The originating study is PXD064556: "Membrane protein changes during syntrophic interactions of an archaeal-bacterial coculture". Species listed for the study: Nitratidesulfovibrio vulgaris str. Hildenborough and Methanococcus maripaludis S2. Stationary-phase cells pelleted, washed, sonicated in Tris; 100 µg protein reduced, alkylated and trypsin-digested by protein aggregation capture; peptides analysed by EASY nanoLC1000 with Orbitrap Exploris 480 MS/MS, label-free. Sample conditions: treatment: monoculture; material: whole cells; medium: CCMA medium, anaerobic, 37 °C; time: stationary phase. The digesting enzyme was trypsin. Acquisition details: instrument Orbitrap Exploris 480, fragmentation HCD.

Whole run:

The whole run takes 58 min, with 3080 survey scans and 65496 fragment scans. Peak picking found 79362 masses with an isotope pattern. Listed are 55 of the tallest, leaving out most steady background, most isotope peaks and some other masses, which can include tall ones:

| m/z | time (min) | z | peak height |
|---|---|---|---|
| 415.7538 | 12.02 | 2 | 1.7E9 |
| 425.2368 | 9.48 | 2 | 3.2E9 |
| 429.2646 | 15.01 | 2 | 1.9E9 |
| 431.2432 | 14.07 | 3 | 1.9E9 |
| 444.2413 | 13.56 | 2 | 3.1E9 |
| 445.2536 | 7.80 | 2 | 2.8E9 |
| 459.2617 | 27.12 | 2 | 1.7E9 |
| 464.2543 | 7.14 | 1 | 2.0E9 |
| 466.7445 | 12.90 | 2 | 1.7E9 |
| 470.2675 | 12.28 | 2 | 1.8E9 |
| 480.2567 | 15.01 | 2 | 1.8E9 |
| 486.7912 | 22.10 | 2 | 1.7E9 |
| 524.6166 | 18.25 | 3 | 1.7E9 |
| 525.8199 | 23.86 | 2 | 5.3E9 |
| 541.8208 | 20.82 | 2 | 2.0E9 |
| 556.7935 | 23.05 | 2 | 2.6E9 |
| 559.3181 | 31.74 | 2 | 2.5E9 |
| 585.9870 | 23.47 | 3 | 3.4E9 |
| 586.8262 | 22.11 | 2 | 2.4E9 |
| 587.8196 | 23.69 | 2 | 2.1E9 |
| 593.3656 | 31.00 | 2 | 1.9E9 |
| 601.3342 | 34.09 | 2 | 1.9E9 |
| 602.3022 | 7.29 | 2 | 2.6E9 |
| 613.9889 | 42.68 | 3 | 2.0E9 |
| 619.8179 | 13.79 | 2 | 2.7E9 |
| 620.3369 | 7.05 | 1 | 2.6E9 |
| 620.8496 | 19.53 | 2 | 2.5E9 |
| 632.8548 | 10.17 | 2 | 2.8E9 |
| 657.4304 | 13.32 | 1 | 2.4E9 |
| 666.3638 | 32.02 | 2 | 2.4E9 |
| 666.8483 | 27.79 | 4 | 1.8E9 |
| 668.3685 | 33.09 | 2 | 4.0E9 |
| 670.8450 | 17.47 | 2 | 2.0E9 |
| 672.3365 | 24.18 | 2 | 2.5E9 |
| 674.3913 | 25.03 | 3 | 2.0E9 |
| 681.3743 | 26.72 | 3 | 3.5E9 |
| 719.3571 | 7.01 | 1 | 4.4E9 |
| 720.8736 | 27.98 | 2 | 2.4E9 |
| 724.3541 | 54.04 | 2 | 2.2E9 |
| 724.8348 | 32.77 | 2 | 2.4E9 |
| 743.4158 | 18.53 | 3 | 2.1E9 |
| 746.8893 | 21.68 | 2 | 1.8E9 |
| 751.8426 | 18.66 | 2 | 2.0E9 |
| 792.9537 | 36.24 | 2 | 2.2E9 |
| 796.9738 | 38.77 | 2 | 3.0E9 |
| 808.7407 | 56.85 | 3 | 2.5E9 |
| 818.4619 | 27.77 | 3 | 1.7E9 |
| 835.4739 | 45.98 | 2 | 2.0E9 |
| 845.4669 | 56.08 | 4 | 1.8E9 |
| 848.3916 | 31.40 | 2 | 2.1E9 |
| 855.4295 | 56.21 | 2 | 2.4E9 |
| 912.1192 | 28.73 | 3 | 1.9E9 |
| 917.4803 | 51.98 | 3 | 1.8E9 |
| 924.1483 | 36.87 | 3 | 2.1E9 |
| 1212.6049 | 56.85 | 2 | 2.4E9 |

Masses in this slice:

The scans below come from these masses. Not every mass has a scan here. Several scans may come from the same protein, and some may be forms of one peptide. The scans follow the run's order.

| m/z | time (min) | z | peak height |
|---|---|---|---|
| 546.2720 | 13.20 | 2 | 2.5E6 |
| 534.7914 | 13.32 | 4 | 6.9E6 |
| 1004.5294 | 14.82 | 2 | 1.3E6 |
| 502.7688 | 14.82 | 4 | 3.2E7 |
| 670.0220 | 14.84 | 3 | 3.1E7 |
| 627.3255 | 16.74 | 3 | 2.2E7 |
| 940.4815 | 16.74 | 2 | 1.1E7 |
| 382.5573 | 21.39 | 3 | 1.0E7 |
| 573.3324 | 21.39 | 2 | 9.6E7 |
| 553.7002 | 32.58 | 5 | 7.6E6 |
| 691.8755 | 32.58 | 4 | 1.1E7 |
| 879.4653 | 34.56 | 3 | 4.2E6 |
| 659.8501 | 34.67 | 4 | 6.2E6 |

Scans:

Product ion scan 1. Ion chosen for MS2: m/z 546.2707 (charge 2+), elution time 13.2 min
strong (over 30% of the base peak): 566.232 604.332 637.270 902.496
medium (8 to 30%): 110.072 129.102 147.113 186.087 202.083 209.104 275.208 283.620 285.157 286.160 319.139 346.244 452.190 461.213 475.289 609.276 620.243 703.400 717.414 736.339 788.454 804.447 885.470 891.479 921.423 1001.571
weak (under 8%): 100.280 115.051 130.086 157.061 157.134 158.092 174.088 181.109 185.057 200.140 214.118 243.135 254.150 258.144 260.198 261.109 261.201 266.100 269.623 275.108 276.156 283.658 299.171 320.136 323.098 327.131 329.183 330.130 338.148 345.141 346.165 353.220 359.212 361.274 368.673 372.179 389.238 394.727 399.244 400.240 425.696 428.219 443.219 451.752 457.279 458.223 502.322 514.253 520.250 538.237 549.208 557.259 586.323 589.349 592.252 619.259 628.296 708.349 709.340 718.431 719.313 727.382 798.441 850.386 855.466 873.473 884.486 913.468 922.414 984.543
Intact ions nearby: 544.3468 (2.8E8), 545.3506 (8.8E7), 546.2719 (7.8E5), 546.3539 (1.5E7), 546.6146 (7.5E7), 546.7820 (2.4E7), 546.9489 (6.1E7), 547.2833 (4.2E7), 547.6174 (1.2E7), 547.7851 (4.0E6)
Assignment: (+42.01)-M(+15.99)NAIEEAKK
Estimated probability: 90%
Also possible: none in contention
Protein: a variant or close relative of A1A0 ATPase, subunit H (atpH, Q6LYF3)
Labelled peaks:
- y1 +K, 147.113
- y2 +K, 275.208
- y3 +A, 346.244
- y4 +E, 475.289
- y5 +E, 604.332
- y6 +I, 717.414
- y6++, 359.212
- y7 +A, 788.454
- y7++, 394.727
- y8 +N, 902.496
- y8++, 451.752
- y1-H2O, 129.102
- y1-NH3, 130.086
- y4-H2O, 457.279
- y5-H2O, 586.323
- y8-H2O, 884.486
- y8-NH3, 885.470
- int(NAI), 299.171
- int(EAK), 329.183
- int(EEA), 330.130
- int(IEE), 372.179
- int(EEAK), 458.223

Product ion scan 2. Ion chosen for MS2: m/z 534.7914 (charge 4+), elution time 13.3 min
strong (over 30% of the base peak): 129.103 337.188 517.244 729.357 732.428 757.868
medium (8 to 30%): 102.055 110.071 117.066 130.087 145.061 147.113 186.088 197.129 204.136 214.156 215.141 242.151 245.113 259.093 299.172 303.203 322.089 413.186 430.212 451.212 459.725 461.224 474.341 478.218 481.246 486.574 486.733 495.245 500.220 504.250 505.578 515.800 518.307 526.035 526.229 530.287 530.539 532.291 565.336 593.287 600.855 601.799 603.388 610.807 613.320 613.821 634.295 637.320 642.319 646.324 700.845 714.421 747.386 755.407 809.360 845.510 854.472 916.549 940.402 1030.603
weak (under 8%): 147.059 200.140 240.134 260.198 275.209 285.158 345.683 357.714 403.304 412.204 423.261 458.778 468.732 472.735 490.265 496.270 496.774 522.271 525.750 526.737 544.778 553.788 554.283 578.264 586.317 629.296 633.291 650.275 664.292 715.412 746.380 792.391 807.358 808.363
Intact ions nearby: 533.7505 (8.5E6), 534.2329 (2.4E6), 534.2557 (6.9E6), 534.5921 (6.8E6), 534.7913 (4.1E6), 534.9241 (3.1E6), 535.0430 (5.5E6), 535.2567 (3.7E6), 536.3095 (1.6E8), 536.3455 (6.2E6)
Assignment: EIKHAENNAVNAIEEAKKK
Estimated probability: 99%
Also possible: none in contention
Protein: A1A0 ATPase, subunit H (atpH, Q6LYF3)
Labelled peaks:
- y1 +K, 147.113
- y2 +K, 275.209
- y3 +K, 403.304
- y4 +A, 474.341
- y5 +E, 603.388
- y6 +E, 732.428
- y7 +I, 845.510
- y7++, 423.261
- y8 +A, 916.549
- y8++, 458.778
- y9 +N, 1030.603
- y9++, 515.800
- y10++ +V, 565.336
- y11++ +A, 600.855
- b8++, 468.732
- b9++ +A, 504.250
- b10++ +V, 553.788
- b11++ +N, 610.807
- b12++ +A, 646.324
- y1-H2O, 129.103
- y1-NH3, 130.087
- y6-H2O, 714.421
- y6-H2O++, 357.714
- b6-H2O++, 345.683
- b8-H2O++, 459.725
- b9-H2O++, 495.245
- b10-H2O++, 544.778
- b11-H2O++, 601.799
- b12-H2O++, 637.320
- a1, 102.055
- a2, 215.141
- parent-H2O++++, 530.287
- parent-NH3++++, 530.539
- int(NAV), 285.158
- int(NAI), 299.172
- imm H, 110.071

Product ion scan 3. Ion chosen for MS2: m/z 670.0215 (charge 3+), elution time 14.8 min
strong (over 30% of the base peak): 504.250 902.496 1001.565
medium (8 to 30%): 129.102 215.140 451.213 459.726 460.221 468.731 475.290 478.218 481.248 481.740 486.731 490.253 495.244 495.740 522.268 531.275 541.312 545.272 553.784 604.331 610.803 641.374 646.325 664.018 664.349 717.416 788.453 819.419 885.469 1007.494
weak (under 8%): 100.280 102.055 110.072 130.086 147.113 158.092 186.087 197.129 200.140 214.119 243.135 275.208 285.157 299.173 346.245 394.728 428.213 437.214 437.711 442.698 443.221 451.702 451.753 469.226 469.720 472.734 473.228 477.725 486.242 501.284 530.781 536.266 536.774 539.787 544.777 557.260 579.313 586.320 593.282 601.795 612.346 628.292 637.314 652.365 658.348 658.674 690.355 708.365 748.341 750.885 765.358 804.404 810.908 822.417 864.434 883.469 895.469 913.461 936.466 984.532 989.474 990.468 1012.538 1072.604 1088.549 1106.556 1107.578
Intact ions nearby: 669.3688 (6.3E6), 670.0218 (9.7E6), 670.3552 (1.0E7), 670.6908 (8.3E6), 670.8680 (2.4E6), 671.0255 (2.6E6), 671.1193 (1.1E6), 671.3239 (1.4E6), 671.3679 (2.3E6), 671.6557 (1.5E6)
Compared with scan 2, the neutral mass is about 128.09 Da lighter. Recurring here: scan 2's b8++, b9++, b10++, b11++, b12++, y1 and y2. Moved by the same mass: that scan's y4 to 346.245 (y3 here), y5 to 475.290 (y4 here), y6 to 604.331 (y5 here), y7 to 717.416 (y6 here), y8 to 788.453 (y7 here).
Assignment: EIKHAENNAVNAIEEAKK
Estimated probability: 99%
Also possible: none in contention
Protein: A1A0 ATPase, subunit H (atpH, Q6LYF3)
Labelled peaks:
- y1 +K, 147.113
- y2 +K, 275.208
- y3 +A, 346.245
- y4 +E, 475.290
- y5 +E, 604.331
- y6 +I, 717.416
- y7 +A, 788.453
- y7++, 394.728
- y8 +N, 902.496
- y8++, 451.753
- y9 +V, 1001.565
- y9++, 501.284
- y10 +A, 1072.604
- y14++, 750.885
- y15++ +H, 819.419
- y16++ +K, 883.469
- b2 +EI, 243.135
- b6, 708.365
- b7 +N, 822.417
- b8 +N, 936.466
- b8++, 468.731
- b9 +A, 1007.494
- b9++, 504.250
- b10 +V, 1106.556
- b10++, 553.784
- b11++ +N, 610.803
- b12++ +A, 646.325
- y1-H2O, 129.102
- y1-NH3, 130.086
- y5-H2O, 586.320
- y8-NH3, 885.469
- y9-NH3, 984.532
- y15-NH3++, 810.908
- b6-H2O, 690.355
- b7-H2O, 804.404
- b8-H2O++, 459.726
- b8-NH3++, 460.221
- b9-H2O, 989.474
- b9-NH3, 990.468
- b9-H2O++, 495.244
- b9-NH3++, 495.740
- b10-H2O, 1088.549
- b10-H2O++, 544.777
- b10-NH3++, 545.272
- b11-H2O++, 601.795
- b12-H2O++, 637.314
- a1, 102.055
- a2, 215.140
- parent-H2O+++, 664.018
- parent-NH3+++, 664.349
- int(NA-CO), 158.092
- int(NA), 186.087
- int(AK), 200.140
- int(VN), 214.119
- int(NAV), 285.157
- int(NAI), 299.173
- int(NAIE), 428.213
- imm H, 110.072

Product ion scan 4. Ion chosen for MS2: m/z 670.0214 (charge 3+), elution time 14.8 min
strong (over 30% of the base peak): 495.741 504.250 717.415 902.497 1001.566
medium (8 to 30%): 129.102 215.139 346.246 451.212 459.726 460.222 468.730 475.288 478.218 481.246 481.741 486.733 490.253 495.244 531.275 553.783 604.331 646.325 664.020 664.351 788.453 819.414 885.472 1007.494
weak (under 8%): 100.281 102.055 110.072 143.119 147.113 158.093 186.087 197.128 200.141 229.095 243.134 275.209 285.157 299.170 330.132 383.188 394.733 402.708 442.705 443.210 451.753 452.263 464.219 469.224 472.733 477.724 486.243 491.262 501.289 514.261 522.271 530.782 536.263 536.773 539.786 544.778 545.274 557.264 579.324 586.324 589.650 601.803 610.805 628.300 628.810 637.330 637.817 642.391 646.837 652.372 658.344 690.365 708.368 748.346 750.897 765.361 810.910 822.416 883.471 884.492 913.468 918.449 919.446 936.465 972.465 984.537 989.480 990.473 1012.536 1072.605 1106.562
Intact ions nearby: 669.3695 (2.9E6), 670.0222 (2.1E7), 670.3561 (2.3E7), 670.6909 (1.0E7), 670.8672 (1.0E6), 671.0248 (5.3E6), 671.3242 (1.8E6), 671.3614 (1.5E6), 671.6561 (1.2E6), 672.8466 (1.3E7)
The same precursor as scan 3 and at about the same time. The peaks in common include that scan's y8, y8++, y9, y9++, y10, y14++, y15++ and y16++.
Assignment: EIKHAENNAVNAIEEAKK
Estimated probability: 99%
Also possible: none in contention
Protein: A1A0 ATPase, subunit H (atpH, Q6LYF3)
Labelled peaks:
- y1 +K, 147.113
- y2 +K, 275.209
- y3 +A, 346.246
- y4 +E, 475.288
- y5 +E, 604.331
- y6 +I, 717.415
- y7 +A, 788.453
- y7++, 394.733
- y8 +N, 902.497
- y8++, 451.753
- y9 +V, 1001.566
- y9++, 501.289
- y10 +A, 1072.605
- y14++, 750.897
- y15++ +H, 819.414
- y16++ +K, 883.471
- b2 +EI, 243.134
- b5 +KHA, 579.324
- b6 +E, 708.368
- b7 +N, 822.416
- b8 +N, 936.465
- b8++, 468.730
- b9 +A, 1007.494
- b9++, 504.250
- b10 +V, 1106.562
- b10++, 553.783
- b11++ +N, 610.805
- b12++ +A, 646.325
- y1-H2O, 129.102
- y5-H2O, 586.324
- y8-H2O, 884.492
- y8-NH3, 885.472
- y9-NH3, 984.537
- y15-NH3++, 810.910
- b4-NH3, 491.262
- b6-H2O, 690.365
- b7-H2O++, 402.708
- b8-H2O, 918.449
- b8-H2O++, 459.726
- b8-NH3++, 460.222
- b9-H2O, 989.480
- b9-NH3, 990.473
- b9-H2O++, 495.244
- b9-NH3++, 495.741
- b10-H2O++, 544.778
- b10-NH3++, 545.274
- b11-H2O++, 601.803
- b12-NH3++, 637.817
- a1, 102.055
- a2, 215.139
- parent-H2O+++, 664.020
- parent-NH3+++, 664.351
- int(NA-CO), 158.093
- int(NA), 186.087
- int(AK), 200.141
- int(NN), 229.095
- int(NAV), 285.157
- int(NAI), 299.170
- int(EEA), 330.132
- imm H, 110.072
- b8-H2O isotope, 919.446

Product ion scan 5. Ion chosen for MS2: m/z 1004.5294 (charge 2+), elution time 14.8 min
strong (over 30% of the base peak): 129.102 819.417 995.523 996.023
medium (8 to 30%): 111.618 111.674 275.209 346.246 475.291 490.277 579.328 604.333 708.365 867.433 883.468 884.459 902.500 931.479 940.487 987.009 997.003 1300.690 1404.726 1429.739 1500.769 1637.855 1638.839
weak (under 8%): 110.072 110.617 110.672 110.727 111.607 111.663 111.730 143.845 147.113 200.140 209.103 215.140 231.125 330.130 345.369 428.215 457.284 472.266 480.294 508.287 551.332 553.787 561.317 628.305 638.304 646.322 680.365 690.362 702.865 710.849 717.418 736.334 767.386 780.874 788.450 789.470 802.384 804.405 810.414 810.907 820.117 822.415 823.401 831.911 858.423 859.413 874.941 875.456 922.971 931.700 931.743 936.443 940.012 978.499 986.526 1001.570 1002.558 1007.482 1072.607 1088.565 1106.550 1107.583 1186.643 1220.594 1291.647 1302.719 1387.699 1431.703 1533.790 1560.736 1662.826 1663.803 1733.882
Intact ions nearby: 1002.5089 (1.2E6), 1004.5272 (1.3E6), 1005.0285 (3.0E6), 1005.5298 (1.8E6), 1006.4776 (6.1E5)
Same neutral mass as scan 3, at another charge and at about the same time. Recurring here: scan 3's y5, y6, y7, y8, y9, y10, y15++ and y16++.
Assignment: EIKHAENNAVNAIEEAKK
Estimated probability: 99%
Also possible: none in contention
Protein: A1A0 ATPase, subunit H (atpH, Q6LYF3)
Labelled peaks:
- y1 +K, 147.113
- y2 +K, 275.209
- y3 +A, 346.246
- y4 +E, 475.291
- y5 +E, 604.333
- y6 +I, 717.418
- y7 +A, 788.450
- y8 +N, 902.500
- y9 +V, 1001.570
- y10 +A, 1072.607
- y11 +N, 1186.643
- y12 +N, 1300.690
- y13 +E, 1429.739
- y14 +A, 1500.769
- y15 +H, 1637.855
- y15++, 819.417
- y16++ +K, 883.468
- y17++ +I, 940.012
- b4, 508.287
- b5 +A, 579.328
- b6 +E, 708.365
- b7 +N, 822.415
- b8 +N, 936.443
- b9 +A, 1007.482
- b10 +V, 1106.550
- b10++, 553.787
- b11 +N, 1220.594
- b12 +A, 1291.647
- b12++, 646.322
- b13 +I, 1404.726
- b13++, 702.865
- b14 +E, 1533.790
- b14++, 767.386
- b15 +E, 1662.826
- b15++, 831.911
- b16++ +A, 867.433
- b17++ +K, 931.479
- y1-H2O, 129.102
- y4-H2O, 457.284
- y15-H2O++, 810.414
- y15-NH3++, 810.907
- y16-NH3++, 874.941
- b4-H2O, 490.277
- b5-H2O, 561.317
- b6-H2O, 690.362
- b7-H2O, 804.405
- b10-H2O, 1088.565
- b13-NH3, 1387.699
- b15-NH3++, 823.401
- b16-H2O++, 858.423
- b17-NH3++, 922.971
- a2, 215.140
- a4, 480.294
- a5, 551.332
- parent-H2O++, 995.523
- parent-NH3++, 996.023
- int(AK), 200.140
- int(HA), 209.103
- int(EEA), 330.130
- int(NAIE), 428.215
- imm H, 110.072

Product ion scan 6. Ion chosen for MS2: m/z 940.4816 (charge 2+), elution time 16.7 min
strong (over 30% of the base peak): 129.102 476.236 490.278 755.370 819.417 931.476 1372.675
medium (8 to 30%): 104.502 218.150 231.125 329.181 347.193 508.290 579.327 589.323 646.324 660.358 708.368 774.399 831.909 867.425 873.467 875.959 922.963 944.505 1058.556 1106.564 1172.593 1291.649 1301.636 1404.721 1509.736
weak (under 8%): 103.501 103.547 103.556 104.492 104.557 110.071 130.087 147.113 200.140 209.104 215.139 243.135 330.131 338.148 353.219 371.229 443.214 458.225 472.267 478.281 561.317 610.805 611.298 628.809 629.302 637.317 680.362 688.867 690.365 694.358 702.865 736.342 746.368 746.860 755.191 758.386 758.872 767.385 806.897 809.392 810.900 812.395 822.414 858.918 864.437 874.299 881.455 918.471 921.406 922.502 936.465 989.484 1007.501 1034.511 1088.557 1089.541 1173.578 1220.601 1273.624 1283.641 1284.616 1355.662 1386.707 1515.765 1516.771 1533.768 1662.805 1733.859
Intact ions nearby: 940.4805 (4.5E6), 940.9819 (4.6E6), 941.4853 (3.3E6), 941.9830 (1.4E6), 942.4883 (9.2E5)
Relative to scan 4, the neutral mass is about 128.09 Da lighter. Recurring here: that scan's b6, b7, b8, b9, b10, b11++, b12++ and y1. Moved by the same mass: that scan's y3 to 218.150 (y2 here), y4 to 347.193 (y3 here), y5 to 476.236 (y4 here), y6 to 589.323 (y5 here), y7 to 660.358 (y6 here).
Assignment: EIKHAENNAVNAIEEAK
Estimated probability: 99%
Also possible: none in contention
Protein: A1A0 ATPase, subunit H (atpH, Q6LYF3)
Labelled peaks:
- y1 +K, 147.113
- y2 +A, 218.150
- y3 +E, 347.193
- y4 +E, 476.236
- y5 +I, 589.323
- y6 +A, 660.358
- y7 +N, 774.399
- y8 +V, 873.467
- y9 +A, 944.505
- y10 +N, 1058.556
- y11 +N, 1172.593
- y12 +E, 1301.636
- y13 +A, 1372.675
- y14 +H, 1509.736
- y14++, 755.370
- y15++ +K, 819.417
- y16++ +I, 875.959
- b2 +EI, 243.135
- b3 +K, 371.229
- b4 +H, 508.290
- b5 +A, 579.327
- b6 +E, 708.368
- b7 +N, 822.414
- b8 +N, 936.465
- b9 +A, 1007.501
- b10 +V, 1106.564
- b11 +N, 1220.601
- b11++, 610.805
- b12 +A, 1291.649
- b12++, 646.324
- b13 +I, 1404.721
- b13++, 702.865
- b14 +E, 1533.768
- b14++, 767.385
- b15 +E, 1662.805
- b15++, 831.909
- b16 +A, 1733.859
- b16++, 867.425
- y1-H2O, 129.102
- y1-NH3, 130.087
- y2-H2O, 200.140
- y3-H2O, 329.181
- y4-H2O, 458.225
- y12-H2O, 1283.641
- y12-NH3, 1284.616
- y13-NH3, 1355.662
- y14-H2O++, 746.368
- y14-NH3++, 746.860
- y15-NH3++, 810.900
- b3-H2O, 353.219
- b4-H2O, 490.278
- b5-H2O, 561.317
- b6-H2O, 690.365
- b9-H2O, 989.484
- b10-H2O, 1088.557
- b10-NH3, 1089.541
- b12-H2O, 1273.624
- b12-H2O++, 637.317
- b13-H2O, 1386.707
- b13-NH3++, 694.358
- b14-H2O, 1515.765
- b14-H2O++, 758.386
- b14-NH3++, 758.872
- b16-NH3++, 858.918
- a2, 215.139
- parent-H2O++, 931.476
- int(HA), 209.104
- int(EEA), 330.131
- int(HAE), 338.148
- int(AIEE), 443.214
- imm H, 110.071
- b14-H2O isotope, 1516.771

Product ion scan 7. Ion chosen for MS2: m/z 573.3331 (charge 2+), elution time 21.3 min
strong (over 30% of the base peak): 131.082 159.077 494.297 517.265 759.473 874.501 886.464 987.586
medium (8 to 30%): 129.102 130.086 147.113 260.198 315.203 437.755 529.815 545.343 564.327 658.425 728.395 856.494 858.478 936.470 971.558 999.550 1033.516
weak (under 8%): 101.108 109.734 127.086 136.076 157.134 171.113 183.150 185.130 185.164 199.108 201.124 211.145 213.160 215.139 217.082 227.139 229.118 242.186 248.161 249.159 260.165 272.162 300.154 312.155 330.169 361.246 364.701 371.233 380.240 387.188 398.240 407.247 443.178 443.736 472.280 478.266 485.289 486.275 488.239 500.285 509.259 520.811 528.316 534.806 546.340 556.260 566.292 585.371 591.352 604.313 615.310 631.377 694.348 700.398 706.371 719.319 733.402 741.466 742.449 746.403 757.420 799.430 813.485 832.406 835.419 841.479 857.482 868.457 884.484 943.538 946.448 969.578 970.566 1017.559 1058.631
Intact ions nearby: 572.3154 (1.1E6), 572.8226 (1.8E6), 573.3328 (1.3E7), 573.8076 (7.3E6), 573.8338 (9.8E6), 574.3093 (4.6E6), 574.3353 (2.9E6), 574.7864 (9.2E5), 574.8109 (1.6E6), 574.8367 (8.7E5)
Assignment: SAIDTIREIK
Estimated probability: 99%
Also possible: none in contention
Protein: A1A0 ATPase, subunit H (atpH, Q6LYF3)
Labelled peaks:
- y1 +K, 147.113
- y2 +I, 260.198
- y4 +RE, 545.343
- y5 +I, 658.425
- y6 +T, 759.473
- y6++, 380.240
- y7 +D, 874.501
- y7++, 437.755
- y8 +I, 987.586
- y8++, 494.297
- y9 +A, 1058.631
- y9++, 529.815
- b2 +SA, 159.077
- b3 +I, 272.162
- b4 +D, 387.188
- b5 +T, 488.239
- b7 +IR, 757.420
- b8 +E, 886.464
- b8++, 443.736
- b9 +I, 999.550
- y1-H2O, 129.102
- y1-NH3, 130.086
- y2-H2O, 242.186
- y3-H2O, 371.233
- y4-NH3, 528.316
- y6-H2O, 741.466
- y6-NH3, 742.449
- y7-H2O, 856.494
- y7-NH3, 857.482
- y8-H2O, 969.578
- y8-NH3, 970.566
- y8-H2O++, 485.289
- y9-H2O++, 520.811
- b8-H2O, 868.457
- a2, 131.082
- a9, 971.558
- parent-H2O++, 564.327
- int(AI-CO), 157.134
- int(AI), 185.130
- int(ID-CO), 201.124
- int(TI), 215.139
- int(DT), 217.082
- int(ID), 229.118
- int(AID), 300.154
- int(IDT-H2O), 312.155
- int(IDT), 330.169
- int(TIRE), 500.285
- imm K, 101.108
Apparently also in the isolation window: IPTEDIYPAK (2+), giving b2 211.145, y3 315.203, y4 478.266, b5 556.260, y5 591.352, b7 832.406, y7 835.419, y8 936.470, y9 1033.516

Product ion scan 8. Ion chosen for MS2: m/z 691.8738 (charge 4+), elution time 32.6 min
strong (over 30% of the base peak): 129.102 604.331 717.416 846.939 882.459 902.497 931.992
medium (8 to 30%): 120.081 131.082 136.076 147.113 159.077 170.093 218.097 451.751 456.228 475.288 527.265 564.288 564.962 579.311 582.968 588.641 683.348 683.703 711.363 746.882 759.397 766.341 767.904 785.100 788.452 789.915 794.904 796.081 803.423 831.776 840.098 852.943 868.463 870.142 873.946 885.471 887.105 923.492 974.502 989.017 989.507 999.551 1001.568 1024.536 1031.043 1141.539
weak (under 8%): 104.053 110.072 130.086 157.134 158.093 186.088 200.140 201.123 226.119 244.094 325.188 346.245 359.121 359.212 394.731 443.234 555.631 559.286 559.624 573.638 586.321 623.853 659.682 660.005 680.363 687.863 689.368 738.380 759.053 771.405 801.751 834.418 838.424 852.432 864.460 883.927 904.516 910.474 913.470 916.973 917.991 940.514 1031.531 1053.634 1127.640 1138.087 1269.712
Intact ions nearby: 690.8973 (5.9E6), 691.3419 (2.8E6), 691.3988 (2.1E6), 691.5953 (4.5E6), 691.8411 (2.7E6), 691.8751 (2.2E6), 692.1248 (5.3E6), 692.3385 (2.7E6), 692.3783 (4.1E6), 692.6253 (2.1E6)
Relative to scan 5, this peptide measures about 756.42 Da heavier. The peaks in common include that scan's y1, y3, y4, y5, y6, y7, y8 and y9. Shifted by that mass, divided by the ion's charge: that scan's b10++ to 931.992 (b17++ here), b12++ to 1024.536 (b19++ here).
Assignment: SAIDTIREIKHAENNAVNAIEEAKK
Estimated probability: 99%
Also possible: none in contention
Protein: A1A0 ATPase, subunit H (atpH, Q6LYF3)
Labelled peaks:
- y1 +K, 147.113
- y3 +AK, 346.245
- y4 +E, 475.288
- y5 +E, 604.331
- y6 +I, 717.416
- y6++, 359.212
- y7 +A, 788.452
- y7++, 394.731
- y8 +N, 902.497
- y8++, 451.751
- y9 +V, 1001.568
- y22+++, 831.776
- b2 +SA, 159.077
- b9, 999.551
- b10 +K, 1127.640
- b14++, 789.915
- b15++ +N, 846.939
- b15+++, 564.962
- b16++ +A, 882.459
- b16+++, 588.641
- b17++ +V, 931.992
- b18++ +N, 989.017
- b18+++, 659.682
- b19++ +A, 1024.536
- y1-H2O, 129.102
- y1-NH3, 130.086
- y5-H2O, 586.321
- y8-NH3, 885.471
- y8-NH3++, 443.234
- b8-H2O, 868.463
- b11-H2O++, 623.853
- b15-NH3++, 838.424
- b16-NH3++, 873.946
- a2, 131.082
- int(NA-CO), 158.093
- int(NA), 186.088
- int(AK), 200.140
- int(EN), 244.094
- imm H, 110.072

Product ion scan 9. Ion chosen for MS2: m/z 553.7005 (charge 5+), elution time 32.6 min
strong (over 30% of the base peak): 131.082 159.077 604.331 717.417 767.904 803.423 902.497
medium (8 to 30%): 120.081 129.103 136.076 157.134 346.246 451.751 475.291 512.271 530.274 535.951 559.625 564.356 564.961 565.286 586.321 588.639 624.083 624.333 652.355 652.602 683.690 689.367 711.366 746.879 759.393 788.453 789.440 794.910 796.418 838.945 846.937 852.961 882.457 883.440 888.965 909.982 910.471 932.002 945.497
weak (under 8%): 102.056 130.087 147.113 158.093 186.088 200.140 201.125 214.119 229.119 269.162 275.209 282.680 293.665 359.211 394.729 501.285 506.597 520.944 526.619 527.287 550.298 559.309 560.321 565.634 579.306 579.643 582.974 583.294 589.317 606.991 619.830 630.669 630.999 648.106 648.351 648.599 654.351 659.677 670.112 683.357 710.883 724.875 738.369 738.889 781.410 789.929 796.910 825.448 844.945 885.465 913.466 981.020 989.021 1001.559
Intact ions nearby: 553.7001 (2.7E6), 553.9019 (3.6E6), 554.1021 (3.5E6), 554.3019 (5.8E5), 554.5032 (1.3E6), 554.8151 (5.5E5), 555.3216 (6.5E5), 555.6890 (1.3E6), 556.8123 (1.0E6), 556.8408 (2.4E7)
Same neutral mass as scan 8, in a different charge state and at about the same time. Shared peaks include that scan's y5, y6, y6++, y7, y7++, y8, y8++ and y9.
Assignment: SAIDTIREIKHAENNAVNAIEEAKK
Estimated probability: 99%
Also possible: none in contention
Protein: A1A0 ATPase, subunit H (atpH, Q6LYF3)
Labelled peaks:
- y1 +K, 147.113
- y2 +K, 275.209
- y3 +A, 346.246
- y4 +E, 475.291
- y5 +E, 604.331
- y6 +I, 717.417
- y6++, 359.211
- y7 +A, 788.453
- y7++, 394.729
- y8 +N, 902.497
- y8++, 451.751
- y9 +V, 1001.559
- y9++, 501.285
- y16+++, 589.317
- b2 +SA, 159.077
- b15++, 846.937
- b15+++, 564.961
- b16++ +A, 882.457
- b16+++, 588.639
- b18++ +VN, 989.021
- b18+++, 659.677
- b19+++ +A, 683.357
- y1-H2O, 129.103
- y1-NH3, 130.087
- y5-H2O, 586.321
- y5-H2O++, 293.665
- y8-NH3, 885.465
- b14-NH3++, 781.410
- a2, 131.082
- parent-NH3^5, 550.298
- int(NA-CO), 158.093
- int(NA), 186.088
- int(AK), 200.140
- int(ID-CO), 201.125
- int(VN), 214.119
- int(ID), 229.119
- imm E, 102.056
- b19+++ isotope, 683.690

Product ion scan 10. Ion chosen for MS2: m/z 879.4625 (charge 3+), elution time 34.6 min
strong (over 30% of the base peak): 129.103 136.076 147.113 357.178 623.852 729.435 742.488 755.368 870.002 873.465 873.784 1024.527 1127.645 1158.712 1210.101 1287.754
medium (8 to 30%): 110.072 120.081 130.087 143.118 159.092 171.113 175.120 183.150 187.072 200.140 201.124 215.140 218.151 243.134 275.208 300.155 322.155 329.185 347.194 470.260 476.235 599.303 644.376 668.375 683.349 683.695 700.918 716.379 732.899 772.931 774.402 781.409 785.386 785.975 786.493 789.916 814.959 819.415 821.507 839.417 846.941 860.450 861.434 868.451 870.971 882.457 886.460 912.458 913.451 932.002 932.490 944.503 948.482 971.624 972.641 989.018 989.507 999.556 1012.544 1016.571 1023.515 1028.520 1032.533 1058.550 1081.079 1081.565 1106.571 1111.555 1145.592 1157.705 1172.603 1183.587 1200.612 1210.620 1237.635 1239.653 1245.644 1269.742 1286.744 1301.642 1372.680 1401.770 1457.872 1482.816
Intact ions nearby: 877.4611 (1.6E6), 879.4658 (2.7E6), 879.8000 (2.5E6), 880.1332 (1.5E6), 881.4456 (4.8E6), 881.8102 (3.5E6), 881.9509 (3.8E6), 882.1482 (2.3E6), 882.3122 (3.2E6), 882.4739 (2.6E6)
Relative to scan 8, this peptide measures about 128.10 Da lighter. Shared peaks include scan 8's b10, b14++, b15++, b16++, b17++, b18++, b19++ and y1. Moved by the same mass: that scan's y3 to 218.151 (y2 here), y4 to 347.194 (y3 here), y5 to 476.235 (y4 here), y8 to 774.402 (y7 here), y9 to 873.465 (y8 here).
Assignment: SAIDTIREIKHAENNAVNAIEEAK
Estimated probability: 99%
Also possible: none in contention
Protein: A1A0 ATPase, subunit H (atpH, Q6LYF3)
Labelled peaks:
- y1 +K, 147.113
- y2 +A, 218.151
- y3 +E, 347.194
- y4 +E, 476.235
- y7 +NAI, 774.402
- y8 +V, 873.465
- y9 +A, 944.503
- y10 +N, 1058.550
- y11 +N, 1172.603
- y12 +E, 1301.642
- y13 +A, 1372.680
- y14++ +H, 755.368
- y15++ +K, 819.415
- y22++, 1239.653
- b8, 886.460
- b9 +I, 999.556
- b10 +K, 1127.645
- b12++ +HA, 668.375
- b13++ +E, 732.899
- b14++ +N, 789.916
- b15++ +N, 846.941
- b16++ +A, 882.457
- b17++ +V, 932.002
- b18++ +N, 989.018
- b19++ +A, 1024.527
- b20++ +I, 1081.079
- b21++ +E, 1145.592
- b22++ +E, 1210.101
- b23++ +A, 1245.644
- y1-H2O, 129.103
- y1-NH3, 130.087
- y2-H2O, 200.140
- y2-NH3, 201.124
- y3-H2O, 329.185
- b8-H2O, 868.451
- b11-H2O++, 623.852
- b14-NH3++, 781.409
- parent-NH3+++, 873.784
- int(AV-CO), 143.118
- int(AV), 171.113
- int(TI), 215.140
- int(EI), 243.134
- int(AID), 300.155
- imm H, 110.072

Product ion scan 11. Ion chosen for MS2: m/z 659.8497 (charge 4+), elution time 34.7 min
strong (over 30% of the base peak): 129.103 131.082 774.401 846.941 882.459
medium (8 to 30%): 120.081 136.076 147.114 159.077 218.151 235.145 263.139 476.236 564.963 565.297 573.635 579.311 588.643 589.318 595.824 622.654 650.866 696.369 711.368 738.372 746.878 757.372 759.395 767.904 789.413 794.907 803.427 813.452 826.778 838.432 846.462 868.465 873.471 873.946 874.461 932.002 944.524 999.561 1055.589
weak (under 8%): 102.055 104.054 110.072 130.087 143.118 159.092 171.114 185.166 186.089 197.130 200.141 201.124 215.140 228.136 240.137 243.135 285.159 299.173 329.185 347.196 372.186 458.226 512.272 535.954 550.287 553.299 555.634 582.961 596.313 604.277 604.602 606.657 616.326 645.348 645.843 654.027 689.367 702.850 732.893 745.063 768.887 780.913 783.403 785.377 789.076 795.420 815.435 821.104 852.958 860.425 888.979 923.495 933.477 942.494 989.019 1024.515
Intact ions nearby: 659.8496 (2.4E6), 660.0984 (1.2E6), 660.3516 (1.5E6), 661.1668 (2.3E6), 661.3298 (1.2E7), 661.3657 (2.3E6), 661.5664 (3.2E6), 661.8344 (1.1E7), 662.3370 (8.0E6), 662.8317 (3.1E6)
The same neutral mass as scan 10, in a different charge state and at about the same time. Recurring here: that scan's b18++, b19++, y1, y2, y3, y4, y7 and y8.
Assignment: SAIDTIREIKHAENNAVNAIEEAK
Estimated probability: 99%
Also possible: none in contention
Protein: A1A0 ATPase, subunit H (atpH, Q6LYF3)
Labelled peaks:
- y1 +K, 147.114
- y2 +A, 218.151
- y3 +E, 347.196
- y4 +E, 476.236
- y5 +I, 589.318
- y7 +NA, 774.401
- y8 +V, 873.471
- y21+++, 789.076
- y22+++ +I, 826.778
- b2 +SA, 159.077
- b9, 999.561
- b13++, 732.893
- b15++ +NN, 846.941
- b15+++, 564.963
- b16++ +A, 882.459
- b16+++, 588.643
- b17++ +V, 932.002
- b18++ +N, 989.019
- b19++ +A, 1024.515
- y1-H2O, 129.103
- y1-NH3, 130.087
- y2-H2O, 200.141
- y2-NH3, 201.124
- y3-H2O, 329.185
- y4-H2O, 458.226
- y7-NH3, 757.372
- b8-H2O, 868.465
- b14-H2O++, 780.913
- b15-NH3++, 838.432
- b16-NH3++, 873.946
- b17-NH3++, 923.495
- a2, 131.082
- int(AV-CO), 143.118
- int(AV), 171.114
- int(NA), 186.089
- int(TI-H2O), 197.130
- int(TI), 215.140
- int(EI), 243.135
- int(NAV), 285.159
- int(NAI), 299.173
- imm E, 102.055
- imm H, 110.072
- b15+++ isotope, 565.297

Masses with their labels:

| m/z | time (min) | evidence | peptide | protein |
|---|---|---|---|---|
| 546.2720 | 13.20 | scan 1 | (+42.01)-M(+15.99)NAIEEAKK | a variant or close relative of atpH |
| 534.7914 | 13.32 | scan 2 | EIKHAENNAVNAIEEAKKK | atpH |
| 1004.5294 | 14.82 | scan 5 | EIKHAENNAVNAIEEAKK | atpH |
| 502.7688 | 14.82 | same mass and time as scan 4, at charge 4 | EIKHAENNAVNAIEEAKK | atpH |
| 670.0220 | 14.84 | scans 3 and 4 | EIKHAENNAVNAIEEAKK | atpH |
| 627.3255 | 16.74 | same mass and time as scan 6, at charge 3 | EIKHAENNAVNAIEEAK | atpH |
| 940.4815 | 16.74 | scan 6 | EIKHAENNAVNAIEEAK | atpH |
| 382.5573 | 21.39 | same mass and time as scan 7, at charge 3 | SAIDTIREIK | atpH |
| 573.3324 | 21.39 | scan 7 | SAIDTIREIK | atpH |
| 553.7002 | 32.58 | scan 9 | SAIDTIREIKHAENNAVNAIEEAKK | atpH |
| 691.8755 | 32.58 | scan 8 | SAIDTIREIKHAENNAVNAIEEAKK | atpH |
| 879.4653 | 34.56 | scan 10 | SAIDTIREIKHAENNAVNAIEEAK | atpH |
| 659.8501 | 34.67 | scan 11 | SAIDTIREIKHAENNAVNAIEEAK | atpH |

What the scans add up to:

- Scans 1, 2, 3, 4, 5, 6, 7, 8, 9, 10 and 11: 7 peptides of A1A0 ATPase, subunit H (atpH, Q6LYF3) or of its close relatives.